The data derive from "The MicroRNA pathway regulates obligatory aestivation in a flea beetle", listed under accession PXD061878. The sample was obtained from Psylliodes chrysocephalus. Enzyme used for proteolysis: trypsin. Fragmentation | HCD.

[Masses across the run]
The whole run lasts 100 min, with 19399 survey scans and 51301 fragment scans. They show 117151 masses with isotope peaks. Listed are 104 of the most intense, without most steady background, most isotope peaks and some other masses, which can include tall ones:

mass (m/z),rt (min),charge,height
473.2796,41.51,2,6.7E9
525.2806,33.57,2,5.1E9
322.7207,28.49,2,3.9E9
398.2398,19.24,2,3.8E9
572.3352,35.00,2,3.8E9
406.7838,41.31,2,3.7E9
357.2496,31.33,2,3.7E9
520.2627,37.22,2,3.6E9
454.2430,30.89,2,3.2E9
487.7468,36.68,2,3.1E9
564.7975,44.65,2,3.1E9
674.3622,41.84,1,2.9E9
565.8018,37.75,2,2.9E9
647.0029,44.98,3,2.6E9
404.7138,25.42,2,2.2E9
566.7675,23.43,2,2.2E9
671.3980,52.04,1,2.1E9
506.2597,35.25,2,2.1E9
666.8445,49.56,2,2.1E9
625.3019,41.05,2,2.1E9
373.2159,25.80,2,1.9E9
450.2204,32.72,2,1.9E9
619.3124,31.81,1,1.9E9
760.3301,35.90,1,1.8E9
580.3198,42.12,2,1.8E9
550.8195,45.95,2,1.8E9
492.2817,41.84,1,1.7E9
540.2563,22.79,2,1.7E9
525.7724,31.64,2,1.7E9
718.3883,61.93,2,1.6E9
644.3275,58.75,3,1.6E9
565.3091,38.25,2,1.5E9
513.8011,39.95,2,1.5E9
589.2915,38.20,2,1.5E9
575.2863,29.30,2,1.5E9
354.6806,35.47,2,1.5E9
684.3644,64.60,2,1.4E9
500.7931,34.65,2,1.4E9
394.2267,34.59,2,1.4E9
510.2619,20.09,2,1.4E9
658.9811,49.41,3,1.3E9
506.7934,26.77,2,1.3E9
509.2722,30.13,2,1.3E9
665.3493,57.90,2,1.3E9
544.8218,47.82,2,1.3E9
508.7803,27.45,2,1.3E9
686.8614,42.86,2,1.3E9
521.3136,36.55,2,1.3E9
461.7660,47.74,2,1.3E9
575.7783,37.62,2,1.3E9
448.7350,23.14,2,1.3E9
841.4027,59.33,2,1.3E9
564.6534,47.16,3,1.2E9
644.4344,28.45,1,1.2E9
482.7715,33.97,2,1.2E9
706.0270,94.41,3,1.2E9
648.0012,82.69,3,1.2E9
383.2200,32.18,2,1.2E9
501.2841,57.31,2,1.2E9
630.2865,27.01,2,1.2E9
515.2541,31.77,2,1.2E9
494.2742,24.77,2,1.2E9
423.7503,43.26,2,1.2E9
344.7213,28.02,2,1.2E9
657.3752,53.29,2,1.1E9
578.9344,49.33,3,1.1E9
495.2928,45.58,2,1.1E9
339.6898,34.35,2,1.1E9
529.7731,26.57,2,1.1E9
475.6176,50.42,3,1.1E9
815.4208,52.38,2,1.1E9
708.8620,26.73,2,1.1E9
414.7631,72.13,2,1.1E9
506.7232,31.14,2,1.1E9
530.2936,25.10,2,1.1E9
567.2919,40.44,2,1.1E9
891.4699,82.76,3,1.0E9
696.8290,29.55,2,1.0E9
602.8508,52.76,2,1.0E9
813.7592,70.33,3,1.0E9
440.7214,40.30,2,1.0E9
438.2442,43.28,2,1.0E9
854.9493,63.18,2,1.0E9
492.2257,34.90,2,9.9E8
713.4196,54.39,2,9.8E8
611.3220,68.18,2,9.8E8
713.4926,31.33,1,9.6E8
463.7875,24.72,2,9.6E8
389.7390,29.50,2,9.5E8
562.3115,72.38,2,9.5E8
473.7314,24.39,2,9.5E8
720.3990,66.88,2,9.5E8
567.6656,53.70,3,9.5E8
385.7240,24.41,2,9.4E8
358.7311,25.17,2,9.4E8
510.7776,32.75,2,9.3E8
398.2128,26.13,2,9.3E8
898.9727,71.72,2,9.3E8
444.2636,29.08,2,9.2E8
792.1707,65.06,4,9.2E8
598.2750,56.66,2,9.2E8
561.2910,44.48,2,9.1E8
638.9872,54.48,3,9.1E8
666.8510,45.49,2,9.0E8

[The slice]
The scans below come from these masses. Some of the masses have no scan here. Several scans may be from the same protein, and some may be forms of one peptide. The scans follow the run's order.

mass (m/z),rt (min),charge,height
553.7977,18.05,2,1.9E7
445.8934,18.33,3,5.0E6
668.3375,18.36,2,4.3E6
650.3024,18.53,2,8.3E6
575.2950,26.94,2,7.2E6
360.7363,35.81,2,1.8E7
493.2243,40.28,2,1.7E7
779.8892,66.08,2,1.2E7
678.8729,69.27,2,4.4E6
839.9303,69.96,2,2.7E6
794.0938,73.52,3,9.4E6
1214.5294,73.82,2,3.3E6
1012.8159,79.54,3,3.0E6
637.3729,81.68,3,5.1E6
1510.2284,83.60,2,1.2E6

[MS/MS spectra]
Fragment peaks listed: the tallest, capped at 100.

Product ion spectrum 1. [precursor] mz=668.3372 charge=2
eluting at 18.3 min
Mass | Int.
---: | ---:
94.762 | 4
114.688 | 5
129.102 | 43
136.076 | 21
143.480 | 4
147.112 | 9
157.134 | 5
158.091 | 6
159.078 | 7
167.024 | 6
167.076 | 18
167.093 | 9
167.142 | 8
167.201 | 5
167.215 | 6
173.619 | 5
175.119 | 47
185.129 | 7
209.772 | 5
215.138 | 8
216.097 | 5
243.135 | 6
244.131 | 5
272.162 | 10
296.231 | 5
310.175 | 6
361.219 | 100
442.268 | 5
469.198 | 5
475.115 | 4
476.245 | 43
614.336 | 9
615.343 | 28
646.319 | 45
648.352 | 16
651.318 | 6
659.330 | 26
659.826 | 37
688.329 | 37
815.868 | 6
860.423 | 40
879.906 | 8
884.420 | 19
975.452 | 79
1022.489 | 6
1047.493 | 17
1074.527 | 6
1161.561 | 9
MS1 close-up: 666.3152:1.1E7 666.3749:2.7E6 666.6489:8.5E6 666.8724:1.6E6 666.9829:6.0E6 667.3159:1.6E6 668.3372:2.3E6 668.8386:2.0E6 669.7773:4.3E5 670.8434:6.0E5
Fragment matches: Imm-Y = 136.076, y1-NH3+ = 158.091, b2+ = 159.078, y1+ = 175.119, b3+ = 272.162, y3+ = 361.219, y4+ = 476.245, b6+ = 648.352, p-H2O++ = 659.330, p-NH3++ = 659.826, y6+ = 688.329, b8+ = 860.423, y8-NH3+ = 884.420, b9+ = 975.452, y9-NH3+ = 1047.493, b10+ = 1074.527, b11+ = 1161.561
Suggested sequence: TGLYGRPDDVSR
Chance of being right: 99%

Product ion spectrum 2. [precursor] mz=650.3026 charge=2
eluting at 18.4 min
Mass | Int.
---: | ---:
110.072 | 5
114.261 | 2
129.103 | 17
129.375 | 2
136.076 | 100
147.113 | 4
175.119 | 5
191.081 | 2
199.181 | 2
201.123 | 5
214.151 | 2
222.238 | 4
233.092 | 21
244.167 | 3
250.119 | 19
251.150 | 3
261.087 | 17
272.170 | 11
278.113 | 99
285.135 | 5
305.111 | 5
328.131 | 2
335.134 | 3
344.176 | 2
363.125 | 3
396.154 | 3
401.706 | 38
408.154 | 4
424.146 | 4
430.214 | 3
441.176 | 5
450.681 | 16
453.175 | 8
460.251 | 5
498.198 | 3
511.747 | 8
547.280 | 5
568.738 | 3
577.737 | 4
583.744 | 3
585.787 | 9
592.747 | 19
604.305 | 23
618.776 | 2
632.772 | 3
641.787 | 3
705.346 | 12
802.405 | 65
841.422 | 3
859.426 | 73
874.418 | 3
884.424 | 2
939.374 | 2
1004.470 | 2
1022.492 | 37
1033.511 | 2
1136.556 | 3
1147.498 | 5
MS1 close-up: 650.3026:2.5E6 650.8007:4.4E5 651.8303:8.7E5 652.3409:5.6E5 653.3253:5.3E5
Fragment matches: Imm-Y = 136.076, y1+ = 175.119, a2+ = 250.119, b2-NH3+ = 261.087, y2+ = 272.170, b2+ = 278.113, int NYG = 335.134, y7-H2O++ = 344.176, y8++ = 401.706, b3-NH3+ = 424.146, y9++ = 430.214, b3+ = 441.176, y4+ = 460.251, b4+ = 498.198, y10++ = 511.747, y5+ = 547.280, y6+ = 604.305, p-NH3++ = 641.787, y7+ = 705.346, y8+ = 802.405, y9-H2O+ = 841.422, y9+ = 859.426, y10-H2O+ = 1004.470, y10+ = 1022.492
Suggested sequence: YNYGPTGSSTPR
Chance of being right: 99%

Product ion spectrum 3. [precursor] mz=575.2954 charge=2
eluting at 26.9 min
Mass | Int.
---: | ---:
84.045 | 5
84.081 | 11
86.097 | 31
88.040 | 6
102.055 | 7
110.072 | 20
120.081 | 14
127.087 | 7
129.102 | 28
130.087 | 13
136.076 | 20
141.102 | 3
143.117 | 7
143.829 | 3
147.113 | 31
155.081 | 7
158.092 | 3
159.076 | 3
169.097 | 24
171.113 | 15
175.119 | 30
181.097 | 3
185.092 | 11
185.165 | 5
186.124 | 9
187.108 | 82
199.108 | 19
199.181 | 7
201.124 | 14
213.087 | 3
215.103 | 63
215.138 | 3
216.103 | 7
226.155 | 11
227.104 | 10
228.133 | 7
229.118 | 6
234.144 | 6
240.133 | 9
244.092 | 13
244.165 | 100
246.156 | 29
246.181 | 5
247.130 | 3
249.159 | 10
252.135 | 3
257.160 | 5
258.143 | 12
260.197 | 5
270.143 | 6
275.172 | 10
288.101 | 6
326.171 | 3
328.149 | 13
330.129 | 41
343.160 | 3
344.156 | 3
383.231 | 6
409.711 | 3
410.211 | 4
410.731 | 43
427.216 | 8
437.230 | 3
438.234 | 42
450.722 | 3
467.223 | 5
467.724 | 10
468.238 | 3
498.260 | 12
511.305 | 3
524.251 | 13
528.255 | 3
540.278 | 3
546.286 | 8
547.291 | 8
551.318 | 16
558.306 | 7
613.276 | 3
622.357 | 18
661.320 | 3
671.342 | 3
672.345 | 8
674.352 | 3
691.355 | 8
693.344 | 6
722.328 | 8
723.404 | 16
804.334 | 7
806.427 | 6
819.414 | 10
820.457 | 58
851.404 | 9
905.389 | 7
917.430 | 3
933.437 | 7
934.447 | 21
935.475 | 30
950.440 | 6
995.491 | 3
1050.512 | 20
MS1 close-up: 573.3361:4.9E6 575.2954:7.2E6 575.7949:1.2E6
Fragment matches: Imm-Q-NH3 = 84.045, Imm-K-NH3 = 84.081, Imm-L/I = 86.097, Imm-D = 88.040, y1-H2O+ = 129.102, y1-NH3+ = 130.087, Imm-Y = 136.076, y1+ = 147.113, int PT-CO = 171.113, int PT-H2O = 181.097, int DP-CO = 185.092, a2+ = 187.108, int PT = 199.108, int DP = 213.087, b2+ = 215.103, int PTA-H2O = 252.135, y2-H2O+ = 257.160, y2-NH3+ = 258.143, int PTA = 270.143, y2+ = 275.172, b3+ = 330.129, int PTAL = 383.231, y7++ = 410.731, y3+ = 438.234, y4+ = 551.318, y5+ = 622.357, int PTALYQ = 674.352, y6+ = 723.404, y7+ = 820.457, y8+ = 935.475, y9+ = 1050.512
Suggested sequence: VDDPTALYQK
Chance of being right: 99%

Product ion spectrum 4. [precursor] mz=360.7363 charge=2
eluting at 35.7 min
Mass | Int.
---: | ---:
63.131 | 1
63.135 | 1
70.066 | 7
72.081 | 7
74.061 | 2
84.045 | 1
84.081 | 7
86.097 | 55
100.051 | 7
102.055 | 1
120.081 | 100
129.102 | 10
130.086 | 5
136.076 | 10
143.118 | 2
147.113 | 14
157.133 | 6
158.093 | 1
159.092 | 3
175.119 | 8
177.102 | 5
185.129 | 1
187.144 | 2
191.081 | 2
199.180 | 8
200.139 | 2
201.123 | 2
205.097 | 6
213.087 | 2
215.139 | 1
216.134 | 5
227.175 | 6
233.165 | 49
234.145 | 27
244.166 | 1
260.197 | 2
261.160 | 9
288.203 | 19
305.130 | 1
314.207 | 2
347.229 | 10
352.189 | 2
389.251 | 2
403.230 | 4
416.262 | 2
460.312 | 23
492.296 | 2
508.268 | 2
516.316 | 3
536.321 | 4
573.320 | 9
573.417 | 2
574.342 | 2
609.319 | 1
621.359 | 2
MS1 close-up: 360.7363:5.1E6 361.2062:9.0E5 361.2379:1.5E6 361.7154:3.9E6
Fragment matches: no assignments
Suggested sequence: no peptide assigned

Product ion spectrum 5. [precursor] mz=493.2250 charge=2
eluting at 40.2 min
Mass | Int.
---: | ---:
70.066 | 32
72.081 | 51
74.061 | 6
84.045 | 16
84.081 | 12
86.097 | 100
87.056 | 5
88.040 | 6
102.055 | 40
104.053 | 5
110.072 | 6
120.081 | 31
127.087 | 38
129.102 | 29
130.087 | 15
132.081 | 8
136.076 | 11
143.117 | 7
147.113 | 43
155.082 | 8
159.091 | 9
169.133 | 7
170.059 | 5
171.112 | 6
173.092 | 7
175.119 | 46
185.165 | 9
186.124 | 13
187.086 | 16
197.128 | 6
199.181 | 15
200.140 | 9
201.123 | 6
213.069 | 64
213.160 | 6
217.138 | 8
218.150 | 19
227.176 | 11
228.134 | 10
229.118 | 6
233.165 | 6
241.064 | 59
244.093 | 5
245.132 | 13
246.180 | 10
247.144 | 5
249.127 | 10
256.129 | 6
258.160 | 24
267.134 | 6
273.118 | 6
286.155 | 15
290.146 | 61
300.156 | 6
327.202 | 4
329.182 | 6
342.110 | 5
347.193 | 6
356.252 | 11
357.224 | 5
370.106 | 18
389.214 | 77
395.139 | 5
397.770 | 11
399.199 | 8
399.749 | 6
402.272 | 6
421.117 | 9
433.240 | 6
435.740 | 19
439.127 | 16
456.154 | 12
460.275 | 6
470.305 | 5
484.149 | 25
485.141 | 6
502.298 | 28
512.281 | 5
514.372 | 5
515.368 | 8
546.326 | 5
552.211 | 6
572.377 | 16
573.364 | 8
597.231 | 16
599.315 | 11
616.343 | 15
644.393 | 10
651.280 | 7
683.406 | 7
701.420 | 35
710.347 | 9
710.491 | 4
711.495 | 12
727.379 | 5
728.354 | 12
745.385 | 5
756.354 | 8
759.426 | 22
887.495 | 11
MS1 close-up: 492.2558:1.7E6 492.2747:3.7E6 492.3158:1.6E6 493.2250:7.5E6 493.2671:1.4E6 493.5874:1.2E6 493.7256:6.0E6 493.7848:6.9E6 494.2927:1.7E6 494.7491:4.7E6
Fragment matches: Imm-P = 70.066, Imm-V = 72.081, Imm-E-H2O = 84.045, Imm-L/I = 86.097, Imm-N = 87.056, Imm-D = 88.040, Imm-E = 102.055, y1+ = 175.119, int LV-CO = 185.165, int NL-CO = 200.140, a2+ = 213.069, int LV = 213.160, int NL = 228.134, b2+ = 241.064, int EN = 244.093, y2-NH3+ = 273.118, y2+ = 290.146, int NLV = 327.202, a3+ = 342.110, b3+ = 370.106, y3+ = 389.214, a4+ = 456.154, b4+ = 484.149, y4+ = 502.298, b5+ = 597.231, y5-NH3+ = 599.315, y5+ = 616.343, y6-H2O+ = 727.379, y6-NH3+ = 728.354, y6+ = 745.385
Suggested sequence: C[Pyro-carbamidomethyl]PENLVDR
Chance of being right: 75%

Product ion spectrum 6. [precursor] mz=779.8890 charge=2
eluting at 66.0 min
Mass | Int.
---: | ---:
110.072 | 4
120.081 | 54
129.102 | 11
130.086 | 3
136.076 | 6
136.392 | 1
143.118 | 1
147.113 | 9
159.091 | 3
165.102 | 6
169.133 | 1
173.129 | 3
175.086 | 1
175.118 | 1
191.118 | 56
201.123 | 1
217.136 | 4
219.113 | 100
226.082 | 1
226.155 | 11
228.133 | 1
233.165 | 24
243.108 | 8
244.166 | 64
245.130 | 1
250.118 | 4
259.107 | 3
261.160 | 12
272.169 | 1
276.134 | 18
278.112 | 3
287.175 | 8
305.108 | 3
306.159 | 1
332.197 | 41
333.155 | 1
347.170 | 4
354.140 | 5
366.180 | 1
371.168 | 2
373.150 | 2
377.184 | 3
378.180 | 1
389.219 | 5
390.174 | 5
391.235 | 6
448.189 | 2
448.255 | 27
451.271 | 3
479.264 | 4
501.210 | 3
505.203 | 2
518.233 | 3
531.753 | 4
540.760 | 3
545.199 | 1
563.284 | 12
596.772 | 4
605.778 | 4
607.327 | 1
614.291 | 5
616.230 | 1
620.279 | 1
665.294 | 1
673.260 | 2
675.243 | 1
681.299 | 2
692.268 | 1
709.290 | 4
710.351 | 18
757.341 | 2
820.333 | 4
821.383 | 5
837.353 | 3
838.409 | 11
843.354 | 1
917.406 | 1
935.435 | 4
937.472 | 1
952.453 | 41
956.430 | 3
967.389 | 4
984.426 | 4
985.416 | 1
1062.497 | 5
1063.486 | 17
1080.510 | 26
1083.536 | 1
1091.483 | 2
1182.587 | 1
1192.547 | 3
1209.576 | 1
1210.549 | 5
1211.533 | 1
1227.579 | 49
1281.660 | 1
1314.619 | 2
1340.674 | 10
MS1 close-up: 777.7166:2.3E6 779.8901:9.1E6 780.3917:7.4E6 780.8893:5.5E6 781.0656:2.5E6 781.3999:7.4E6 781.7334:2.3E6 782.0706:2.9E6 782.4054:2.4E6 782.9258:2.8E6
Fragment matches: Imm-F = 120.081, y1-H2O+ = 129.102, y1-NH3+ = 130.086, y1+ = 147.113, a2+ = 191.118, b2+ = 219.113, y2-H2O+ = 226.155, int FI-CO = 233.165, int QN = 243.108, y2+ = 244.166, int FP = 245.130, int FI = 261.160, int FQ = 276.134, b3+ = 332.197, y6-NH3++ = 347.170, int QNQ = 371.168, int IFQ = 389.219, int FQN = 390.174, y3+ = 391.235, y4+ = 448.255, a4+ = 451.271, b4+ = 479.264, int NQFD = 505.203, int FQNQ = 518.233, y9-H2O++ = 531.753, y9++ = 540.760, y5+ = 563.284, y10-NH3++ = 605.778, b5+ = 607.327, y10++ = 614.291, y6+ = 710.351, y7-NH3+ = 821.383, y7+ = 838.409, y8-NH3+ = 935.435, y8+ = 952.453, y9-H2O+ = 1062.497, y9-NH3+ = 1063.486, y9+ = 1080.510, y10-H2O+ = 1209.576, y10-NH3+ = 1210.549, y10+ = 1227.579, y11+ = 1340.674
Suggested sequence: AFIFQNQFDGFPK
Chance of being right: 99%

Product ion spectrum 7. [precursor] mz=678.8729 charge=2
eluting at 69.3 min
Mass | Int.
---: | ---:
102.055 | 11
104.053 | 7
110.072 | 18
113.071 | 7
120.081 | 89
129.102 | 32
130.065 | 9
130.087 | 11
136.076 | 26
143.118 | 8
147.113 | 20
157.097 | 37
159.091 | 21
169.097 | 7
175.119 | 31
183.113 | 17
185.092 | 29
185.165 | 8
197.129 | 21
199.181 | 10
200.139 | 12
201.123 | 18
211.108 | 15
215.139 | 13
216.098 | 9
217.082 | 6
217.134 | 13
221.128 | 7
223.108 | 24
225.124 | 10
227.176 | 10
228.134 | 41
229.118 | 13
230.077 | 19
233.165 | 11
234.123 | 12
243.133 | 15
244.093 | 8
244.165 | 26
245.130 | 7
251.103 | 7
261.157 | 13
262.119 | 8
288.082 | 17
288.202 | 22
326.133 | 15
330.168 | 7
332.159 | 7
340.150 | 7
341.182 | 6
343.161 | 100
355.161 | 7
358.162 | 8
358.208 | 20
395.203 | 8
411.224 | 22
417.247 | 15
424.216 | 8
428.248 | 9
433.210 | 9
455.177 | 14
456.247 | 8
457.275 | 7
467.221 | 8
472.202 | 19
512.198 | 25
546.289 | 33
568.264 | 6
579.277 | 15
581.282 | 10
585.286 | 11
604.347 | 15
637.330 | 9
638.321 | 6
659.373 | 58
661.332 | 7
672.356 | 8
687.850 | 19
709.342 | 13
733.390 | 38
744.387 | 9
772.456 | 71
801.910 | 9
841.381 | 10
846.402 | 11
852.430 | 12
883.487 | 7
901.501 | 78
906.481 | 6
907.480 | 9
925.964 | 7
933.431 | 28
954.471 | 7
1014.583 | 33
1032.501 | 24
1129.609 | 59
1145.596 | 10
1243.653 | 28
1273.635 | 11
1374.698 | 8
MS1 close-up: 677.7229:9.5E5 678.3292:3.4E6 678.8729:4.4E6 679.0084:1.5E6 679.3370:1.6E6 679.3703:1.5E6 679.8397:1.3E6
Fragment matches: Imm-E = 102.055, y1+ = 175.119, a2+ = 200.139, b2-NH3+ = 211.108, b2+ = 228.134, y2+ = 288.202, b3-NH3+ = 326.133, int DLE-H2O = 340.150, b3+ = 343.161, int DLE = 358.162, y3+ = 417.247, a4+ = 428.248, b4+ = 456.247, int NDLE = 472.202, y4+ = 546.289, b5-NH3+ = 568.264, b5+ = 585.286, y5+ = 659.373, y6+ = 772.456, y7-H2O+ = 883.487, y7+ = 901.501, y8+ = 1014.583, y9+ = 1129.609, y10+ = 1243.653
Suggested sequence: INDLEILEELR
Chance of being right: 99%
Probable co-eluting peptide: SPFTDLTGAIVSHQWYGR, charge 3, m/z 679.01; its peaks: b2+ = 185.092, b3+ = 332.159, y3+ = 395.203, b4+ = 433.210, y4+ = 581.282, y5+ = 709.342, y6+ = 846.402, y7+ = 933.431, y8+ = 1032.501, y11+ = 1273.635, y12+ = 1374.698

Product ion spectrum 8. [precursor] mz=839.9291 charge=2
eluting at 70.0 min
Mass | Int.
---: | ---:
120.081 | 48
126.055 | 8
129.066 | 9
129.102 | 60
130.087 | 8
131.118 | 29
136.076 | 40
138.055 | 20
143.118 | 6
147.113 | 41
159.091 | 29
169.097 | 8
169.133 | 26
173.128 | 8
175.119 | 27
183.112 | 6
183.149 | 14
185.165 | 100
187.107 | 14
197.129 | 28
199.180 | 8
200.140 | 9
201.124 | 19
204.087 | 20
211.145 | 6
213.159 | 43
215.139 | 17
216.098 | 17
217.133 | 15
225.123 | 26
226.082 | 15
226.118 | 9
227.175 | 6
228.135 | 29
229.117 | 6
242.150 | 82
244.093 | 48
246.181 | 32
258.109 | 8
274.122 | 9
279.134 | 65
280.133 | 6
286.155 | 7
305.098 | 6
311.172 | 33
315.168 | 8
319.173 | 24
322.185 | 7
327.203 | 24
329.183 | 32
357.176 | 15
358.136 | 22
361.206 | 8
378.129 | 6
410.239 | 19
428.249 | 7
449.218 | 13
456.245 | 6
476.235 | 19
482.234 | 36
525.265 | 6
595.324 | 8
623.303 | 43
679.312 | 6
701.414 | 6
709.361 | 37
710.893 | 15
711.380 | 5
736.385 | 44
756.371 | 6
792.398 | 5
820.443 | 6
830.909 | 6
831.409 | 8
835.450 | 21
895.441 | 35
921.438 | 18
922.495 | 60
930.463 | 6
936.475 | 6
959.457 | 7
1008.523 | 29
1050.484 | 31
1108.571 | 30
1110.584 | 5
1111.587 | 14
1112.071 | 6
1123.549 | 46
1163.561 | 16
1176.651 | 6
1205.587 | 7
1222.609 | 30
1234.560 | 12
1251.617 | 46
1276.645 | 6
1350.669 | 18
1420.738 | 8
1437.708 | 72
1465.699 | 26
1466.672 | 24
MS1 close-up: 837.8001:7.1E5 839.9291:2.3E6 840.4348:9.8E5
Fragment matches: Imm-Y = 136.076, Imm-W = 159.091, y1+ = 175.119, b2-NH3+ = 225.123, b2+ = 242.150, b3-H2O+ = 311.172, int QSV = 315.168, y3+ = 319.173, b3+ = 329.183, int QDL = 357.176, b4-H2O+ = 410.239, b4+ = 428.249, int VQDL = 456.245, y4+ = 482.234, y5+ = 595.324, y6+ = 709.361, p-NH3++ = 831.409, y7+ = 895.441, y8+ = 1008.523, y9+ = 1123.549, y10+ = 1251.617, y11+ = 1350.669, y12+ = 1437.708
Suggested sequence: LQSVQDLWNLYSGR
Chance of being right: 99%

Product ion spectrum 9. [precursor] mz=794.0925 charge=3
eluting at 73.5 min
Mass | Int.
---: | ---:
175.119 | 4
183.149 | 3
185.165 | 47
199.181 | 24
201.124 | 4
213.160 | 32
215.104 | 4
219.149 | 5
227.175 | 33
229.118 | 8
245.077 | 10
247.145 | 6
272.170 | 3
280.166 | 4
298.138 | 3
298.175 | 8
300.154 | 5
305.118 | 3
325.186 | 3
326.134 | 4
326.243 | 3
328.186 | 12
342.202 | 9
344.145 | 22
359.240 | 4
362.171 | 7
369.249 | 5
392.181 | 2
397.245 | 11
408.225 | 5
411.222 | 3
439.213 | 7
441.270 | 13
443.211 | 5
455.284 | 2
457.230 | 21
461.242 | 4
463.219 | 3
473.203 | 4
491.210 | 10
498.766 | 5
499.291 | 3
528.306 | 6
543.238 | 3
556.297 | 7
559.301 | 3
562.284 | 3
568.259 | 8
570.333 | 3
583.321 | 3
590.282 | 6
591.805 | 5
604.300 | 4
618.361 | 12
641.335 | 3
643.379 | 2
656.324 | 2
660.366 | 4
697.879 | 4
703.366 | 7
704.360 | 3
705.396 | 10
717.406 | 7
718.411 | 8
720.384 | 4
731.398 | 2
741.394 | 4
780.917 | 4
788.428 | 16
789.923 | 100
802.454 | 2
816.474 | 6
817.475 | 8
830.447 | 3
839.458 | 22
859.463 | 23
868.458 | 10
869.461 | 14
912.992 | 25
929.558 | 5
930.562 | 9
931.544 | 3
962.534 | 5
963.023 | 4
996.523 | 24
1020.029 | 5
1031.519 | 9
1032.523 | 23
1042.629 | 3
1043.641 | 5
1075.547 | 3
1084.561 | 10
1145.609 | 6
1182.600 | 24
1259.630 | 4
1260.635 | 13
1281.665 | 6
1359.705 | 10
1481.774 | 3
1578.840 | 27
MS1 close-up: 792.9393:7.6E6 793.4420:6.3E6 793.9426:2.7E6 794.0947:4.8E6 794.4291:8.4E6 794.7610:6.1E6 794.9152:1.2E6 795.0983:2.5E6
Fragment matches: y1+ = 175.119, a2+ = 185.165, int SL = 201.124, b2+ = 213.160, int DV = 215.104, int VF-CO = 219.149, int VE = 229.118, int ED = 245.077, int VF = 247.145, y5++ = 280.166, int PSL = 298.175, int VED-H2O = 326.134, b3+ = 342.202, int VED = 344.145, y3+ = 359.240, int DVF = 362.171, int VPSL = 397.245, int VEDV = 443.211, b4+ = 457.230, int DVFV = 461.242, int EDVF = 491.210, y10++ = 498.766, a5+ = 528.306, b5+ = 556.297, int PSLVW = 583.321, y11++ = 591.805, y12++ = 641.335, y6+ = 660.366, y13++ = 697.879, b6+ = 703.366, int PSLVWH = 720.384, y7+ = 731.398, y14++ = 741.394, y15-H2O++ = 780.917, y8+ = 788.428, y15++ = 789.923, y16-H2O++ = 830.447, y16++ = 839.458, y9+ = 859.463, y17++ = 912.992, y18++ = 962.534, y10+ = 996.523, y20-H2O++ = 1075.547, y20++ = 1084.561, y11+ = 1182.600, y12+ = 1281.665, y14+ = 1481.774, y15+ = 1578.840
Suggested sequence: LVEDVFVPSLVWHAGATAEAIR
Chance of being right: 99%

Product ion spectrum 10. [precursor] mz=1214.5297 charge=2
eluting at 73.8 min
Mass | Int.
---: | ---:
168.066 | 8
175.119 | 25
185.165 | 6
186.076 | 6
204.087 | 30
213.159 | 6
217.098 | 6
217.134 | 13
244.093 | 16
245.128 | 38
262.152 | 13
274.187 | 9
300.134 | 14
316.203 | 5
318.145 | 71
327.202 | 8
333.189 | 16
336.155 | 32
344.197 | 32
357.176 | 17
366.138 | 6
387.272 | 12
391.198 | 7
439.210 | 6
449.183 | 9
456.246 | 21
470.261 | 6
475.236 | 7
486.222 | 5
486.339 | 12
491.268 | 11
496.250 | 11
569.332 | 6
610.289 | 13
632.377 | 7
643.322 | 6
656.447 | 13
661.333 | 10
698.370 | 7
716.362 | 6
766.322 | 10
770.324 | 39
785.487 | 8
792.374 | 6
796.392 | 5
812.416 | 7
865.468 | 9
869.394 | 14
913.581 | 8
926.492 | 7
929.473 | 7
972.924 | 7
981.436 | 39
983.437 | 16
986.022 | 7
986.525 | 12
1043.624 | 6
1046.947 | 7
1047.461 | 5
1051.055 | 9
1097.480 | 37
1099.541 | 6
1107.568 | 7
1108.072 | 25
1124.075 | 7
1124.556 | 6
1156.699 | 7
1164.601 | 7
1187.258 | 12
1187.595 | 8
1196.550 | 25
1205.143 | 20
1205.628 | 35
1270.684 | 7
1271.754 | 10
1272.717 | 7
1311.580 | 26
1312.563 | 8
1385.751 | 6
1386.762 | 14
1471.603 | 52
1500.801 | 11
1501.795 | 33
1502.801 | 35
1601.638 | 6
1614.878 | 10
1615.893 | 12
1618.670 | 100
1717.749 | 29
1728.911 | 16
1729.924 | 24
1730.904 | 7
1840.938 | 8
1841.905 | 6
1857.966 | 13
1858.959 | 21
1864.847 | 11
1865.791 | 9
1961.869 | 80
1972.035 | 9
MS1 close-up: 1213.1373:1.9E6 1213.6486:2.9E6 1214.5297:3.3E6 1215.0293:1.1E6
Fragment matches: y1+ = 175.119, b2-H2O+ = 217.098, y2-NH3+ = 245.128, y2+ = 262.152, b3-H2O+ = 318.145, y3+ = 333.189, b3+ = 336.155, int PFV = 344.197, b4-H2O+ = 449.183, int MPFV = 475.236, int PFVF = 491.268, y4+ = 496.250, y5+ = 610.289, int PFVFC[Carbamidomethyl]D = 766.322, y6+ = 770.324, b7-H2O+ = 792.374, y7+ = 869.394, y16-NH3++ = 972.924, y16++ = 981.436, y8+ = 983.437, y17++ = 1046.947, y9+ = 1097.480, y10+ = 1196.550, y11+ = 1311.580, y12+ = 1471.603, y13-NH3+ = 1601.638, y13+ = 1618.670, y14+ = 1717.749, y16+ = 1961.869
Suggested sequence: FSTMPFVFC[Carbamidomethyl]DVNNVC[Carbamidomethyl]NYASR
Chance of being right: 99%
Probable co-eluting peptide: VLNELENIDDDLEKEGIVIVR, charge 2, m/z 1213.15; its peaks: b2+ = 213.159, y2+ = 274.187, b3+ = 327.202, y3+ = 387.272, b4+ = 456.246, y4+ = 486.339, b5+ = 569.332, y6+ = 656.447, b6+ = 698.370, y7+ = 785.487, b7+ = 812.416, y8+ = 913.581

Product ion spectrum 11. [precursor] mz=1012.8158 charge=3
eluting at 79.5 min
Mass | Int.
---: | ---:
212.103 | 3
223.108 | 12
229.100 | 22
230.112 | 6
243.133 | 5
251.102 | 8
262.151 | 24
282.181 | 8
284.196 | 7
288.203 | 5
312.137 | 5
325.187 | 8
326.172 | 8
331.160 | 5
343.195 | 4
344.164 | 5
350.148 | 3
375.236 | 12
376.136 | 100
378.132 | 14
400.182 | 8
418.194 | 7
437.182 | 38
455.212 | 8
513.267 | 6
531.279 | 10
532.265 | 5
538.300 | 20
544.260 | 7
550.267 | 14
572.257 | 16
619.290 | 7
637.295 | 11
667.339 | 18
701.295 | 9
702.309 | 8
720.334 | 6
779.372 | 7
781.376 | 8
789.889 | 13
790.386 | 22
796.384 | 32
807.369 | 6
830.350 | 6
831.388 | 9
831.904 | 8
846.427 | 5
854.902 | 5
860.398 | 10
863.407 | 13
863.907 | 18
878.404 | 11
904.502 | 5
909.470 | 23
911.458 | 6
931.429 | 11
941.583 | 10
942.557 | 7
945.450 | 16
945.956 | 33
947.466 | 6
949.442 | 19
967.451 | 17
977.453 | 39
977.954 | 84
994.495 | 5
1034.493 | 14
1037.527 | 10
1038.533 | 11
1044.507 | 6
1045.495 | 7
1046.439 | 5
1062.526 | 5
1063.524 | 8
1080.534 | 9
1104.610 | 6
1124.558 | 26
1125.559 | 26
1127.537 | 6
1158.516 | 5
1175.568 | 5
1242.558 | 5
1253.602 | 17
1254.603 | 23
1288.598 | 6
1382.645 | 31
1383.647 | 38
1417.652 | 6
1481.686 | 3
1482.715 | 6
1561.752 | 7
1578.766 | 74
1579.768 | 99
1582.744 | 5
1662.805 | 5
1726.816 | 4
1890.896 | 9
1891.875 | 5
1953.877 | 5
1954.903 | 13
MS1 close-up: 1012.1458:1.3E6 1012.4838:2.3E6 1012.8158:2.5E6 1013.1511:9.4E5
Fragment matches: int SAA-H2O = 212.103, a2+ = 223.108, int PM = 229.100, int SAA = 230.112, int IE = 243.133, b2+ = 251.102, y2+ = 262.151, int AIP = 282.181, int PVE = 326.172, int TSAA = 331.160, int M[Oxidation]PV = 344.164, int YW = 350.148, y3+ = 375.236, int PMM[Oxidation] = 376.136, b3+ = 437.182, int PVEE = 455.212, y4+ = 538.300, b4+ = 550.267, int PMM[Oxidation]PV = 572.257, b5-H2O+ = 619.290, b5+ = 637.295, y5+ = 667.339, int PMM[Oxidation]PVE = 701.295, b6-H2O+ = 720.334, y13-NH3++ = 781.376, y13++ = 789.889, y13++ 13C = 790.386, y6+ = 796.384, b7-H2O+ = 807.369, y14-NH3++ = 854.902, y14++ = 863.407, y14++ 13C = 863.907, b8-H2O+ = 878.404, y7+ = 909.470, y16-CH4SO++ = 945.450, y16-CH4SO++ 13C = 945.956, b9-H2O+ = 949.442, b9+ = 967.451, y16++ = 977.453, y16++ 13C = 977.954, y8+ = 1037.527, y8+ 13C = 1038.533, b10-H2O+ = 1062.526, b10-H2O+ 13C = 1063.524, b10+ = 1080.534, y9+ = 1124.558, y9+ 13C = 1125.559, y10+ = 1253.602, y10+ 13C = 1254.603, y11+ = 1382.645, y24-NH3++ = 1383.647, y13-NH3+ = 1561.752, y13+ = 1578.766, y13+ 13C = 1579.768, b17-H2O+ = 1891.875, y16+ = 1953.877
Suggested sequence: SYWLSTSAAIPMM[Oxidation]PVEESQIEEYISR selected as M+3
Chance of being right: 90%
Not ruled out: SYWLSTSAAIPM[Oxidation]MPVEESQIEEYISR selected as M+3 (10%)
Localization is not certain.

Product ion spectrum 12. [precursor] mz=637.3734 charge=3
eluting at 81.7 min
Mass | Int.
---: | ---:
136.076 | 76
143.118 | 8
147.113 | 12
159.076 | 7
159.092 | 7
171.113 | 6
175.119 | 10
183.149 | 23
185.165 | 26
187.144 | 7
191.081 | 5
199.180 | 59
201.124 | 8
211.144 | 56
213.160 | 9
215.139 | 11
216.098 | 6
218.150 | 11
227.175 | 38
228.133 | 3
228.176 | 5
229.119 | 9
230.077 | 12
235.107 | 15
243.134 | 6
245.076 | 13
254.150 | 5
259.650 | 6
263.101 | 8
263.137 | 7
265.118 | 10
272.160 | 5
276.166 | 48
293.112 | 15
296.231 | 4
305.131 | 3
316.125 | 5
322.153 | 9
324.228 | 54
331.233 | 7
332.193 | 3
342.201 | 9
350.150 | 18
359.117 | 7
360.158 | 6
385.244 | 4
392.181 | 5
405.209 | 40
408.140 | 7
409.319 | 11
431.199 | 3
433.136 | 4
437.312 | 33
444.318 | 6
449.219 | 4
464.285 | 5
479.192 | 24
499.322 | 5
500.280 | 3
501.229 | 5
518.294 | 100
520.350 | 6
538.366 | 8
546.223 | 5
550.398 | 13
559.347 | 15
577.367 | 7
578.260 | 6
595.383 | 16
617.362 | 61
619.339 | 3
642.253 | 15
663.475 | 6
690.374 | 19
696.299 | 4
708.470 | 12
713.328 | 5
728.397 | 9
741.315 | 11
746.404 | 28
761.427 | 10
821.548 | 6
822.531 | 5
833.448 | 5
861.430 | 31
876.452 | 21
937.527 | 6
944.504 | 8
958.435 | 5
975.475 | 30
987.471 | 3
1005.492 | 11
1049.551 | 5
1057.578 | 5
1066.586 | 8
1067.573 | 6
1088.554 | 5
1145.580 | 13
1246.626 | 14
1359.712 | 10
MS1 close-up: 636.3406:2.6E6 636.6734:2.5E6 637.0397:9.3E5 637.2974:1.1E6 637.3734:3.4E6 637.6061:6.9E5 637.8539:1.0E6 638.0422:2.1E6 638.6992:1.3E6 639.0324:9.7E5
Fragment matches: int GL-CO = 143.118, int TG = 159.076, int GL = 171.113, y1+ = 175.119, int LP-CO = 183.149, int VL-CO = 185.165, int LT-CO = 187.144, a2+ = 199.180, int EV-CO = 201.124, int LP = 211.144, int VL = 213.160, int LT = 215.139, b2+ = 227.175, int LN = 228.133, int EV = 229.119, int ND = 230.077, int LE = 243.134, int DE = 245.076, int LTG-H2O = 254.150, y4++ = 259.650, int LTG = 272.160, y2+ = 276.166, a3+ = 296.231, b3+ = 324.228, int EVL = 342.201, int NDE = 359.117, int ILTG = 385.244, y3+ = 405.209, a4+ = 409.319, b4+ = 437.312, y4-H2O+ = 500.280, y4+ = 518.294, b5+ = 550.398, int PLILTG = 595.383, y5+ = 617.362, b6+ = 663.475, y6-H2O+ = 728.397, y6+ = 746.404, b8+ = 821.548, y15-NH3++ = 833.448, y7+ = 861.430, y8+ = 975.475, y9+ = 1088.554, y10+ = 1145.580, y11+ = 1246.626, y12+ = 1359.712
Suggested sequence: ILPLILTGLNDEVLETR selected as M+1
Chance of being right: 99%

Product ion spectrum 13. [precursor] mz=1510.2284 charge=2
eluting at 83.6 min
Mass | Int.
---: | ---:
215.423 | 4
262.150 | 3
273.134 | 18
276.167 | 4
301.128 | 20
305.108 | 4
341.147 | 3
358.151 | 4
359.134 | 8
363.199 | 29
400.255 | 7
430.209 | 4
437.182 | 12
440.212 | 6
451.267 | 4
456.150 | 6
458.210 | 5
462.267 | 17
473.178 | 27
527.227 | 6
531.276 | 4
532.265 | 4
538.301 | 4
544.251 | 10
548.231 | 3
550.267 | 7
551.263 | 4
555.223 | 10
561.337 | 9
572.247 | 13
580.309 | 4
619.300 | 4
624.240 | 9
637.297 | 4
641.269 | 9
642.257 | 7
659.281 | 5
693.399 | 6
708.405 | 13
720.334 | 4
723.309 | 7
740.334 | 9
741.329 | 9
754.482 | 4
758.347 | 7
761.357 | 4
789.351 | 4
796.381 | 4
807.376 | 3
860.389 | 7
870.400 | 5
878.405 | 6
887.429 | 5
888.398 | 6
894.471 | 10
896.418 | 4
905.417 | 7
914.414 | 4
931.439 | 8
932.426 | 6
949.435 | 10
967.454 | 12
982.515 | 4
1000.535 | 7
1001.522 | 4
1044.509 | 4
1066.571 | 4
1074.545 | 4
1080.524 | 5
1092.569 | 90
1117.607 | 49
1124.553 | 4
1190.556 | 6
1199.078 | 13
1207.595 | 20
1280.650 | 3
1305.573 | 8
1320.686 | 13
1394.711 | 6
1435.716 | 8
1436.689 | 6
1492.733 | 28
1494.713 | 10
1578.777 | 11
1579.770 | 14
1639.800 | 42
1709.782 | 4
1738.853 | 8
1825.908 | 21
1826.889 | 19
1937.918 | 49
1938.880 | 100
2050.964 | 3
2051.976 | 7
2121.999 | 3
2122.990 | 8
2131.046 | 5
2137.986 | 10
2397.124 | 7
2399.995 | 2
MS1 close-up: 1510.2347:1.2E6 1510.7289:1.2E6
Fragment matches: y2+ = 262.150, b3+ = 437.182, b4-H2O+ = 532.265, y4+ = 538.301, b4+ = 550.267, b5+ = 637.297, b6-H2O+ = 720.334, y6+ = 796.381, b7-H2O+ = 807.376, b8-H2O+ = 878.405, b8+ = 896.418, b9-H2O+ = 949.435, b9+ = 967.454, b10+ = 1080.524, y9+ = 1124.553, y13+ = 1578.777, y13+ 13C = 1579.770, y14+ = 1709.782, y16+ = 1937.918, y17+ = 2050.964, y17+ 13C = 2051.976, y18+ = 2121.999, y18+ 13C = 2122.990
Suggested sequence: SYWLSTSAAIPMMPVEESQIEEYISR selected as M+2
Chance of being right: 85%

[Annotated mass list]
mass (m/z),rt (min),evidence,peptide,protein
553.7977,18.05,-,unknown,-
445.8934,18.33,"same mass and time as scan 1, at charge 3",TGLYGRPDDVSR,Collagen IV NC1 domain-containing protein (A0A9P0D0J9)
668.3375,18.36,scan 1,TGLYGRPDDVSR,Collagen IV NC1 domain-containing protein (A0A9P0D0J9)
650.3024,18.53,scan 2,YNYGPTGSSTPR,Collagen IV NC1 domain-containing protein (A0A9P0D0J9)
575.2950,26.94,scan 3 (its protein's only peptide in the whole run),VDDPTALYQK,Uncharacterized protein (A0A9P0CRT1) (rests on one peptide)
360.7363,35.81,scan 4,unknown,-
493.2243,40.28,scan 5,C[Pyro-carbamidomethyl]PENLVDR (uncertain),"Collagen IV NC1 domain-containing protein (A0A9P0D0J9), if the peptide is right"
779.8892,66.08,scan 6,AFIFQNQFDGFPK,Prostaglandin reductase 1 (A0A9P0CKT3)
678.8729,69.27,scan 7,INDLEILEELR,HEAT repeat-containing protein 2 (A0A9P0CL21)
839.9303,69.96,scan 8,LQSVQDLWNLYSGR,HEAT repeat-containing protein 2 (A0A9P0CL21)
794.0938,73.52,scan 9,LVEDVFVPSLVWHAGATAEAIR,HEAT repeat-containing protein 2 (A0A9P0CL21)
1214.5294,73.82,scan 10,FSTMPFVFC[Carbamidomethyl]DVNNVC[Carbamidomethyl]NYASR,Collagen IV NC1 domain-containing protein (A0A9P0D0J9)
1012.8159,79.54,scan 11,SYWLSTSAAIPMM[Oxidation]PVEESQIEEYISR selected as M+3 (site uncertain),Collagen IV NC1 domain-containing protein (A0A9P0D0J9)
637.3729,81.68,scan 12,ILPLILTGLNDEVLETR selected as M+1,HEAT repeat-containing protein 2 (A0A9P0CL21)
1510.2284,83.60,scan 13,SYWLSTSAAIPMMPVEESQIEEYISR selected as M+2,Collagen IV NC1 domain-containing protein (A0A9P0D0J9)

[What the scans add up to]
- Scans 1, 2, 10, 11 and 13: 4 peptides of Collagen IV NC1 domain-containing protein (PSYICH_LOCUS8565, A0A9P0D0J9). These scans cover residues 33-44, 115-126, 1897-1916 and 1920-1945 of its 2068 residues. Scan 5 may belong here too.
- Scans 7, 8, 9 and 12: 4 peptides of HEAT repeat-containing protein 2 (PSYICH_LOCUS1800, A0A9P0CL21). These scans cover residues 272-288, 524-534, 539-552 and 640-661 of its 849 residues.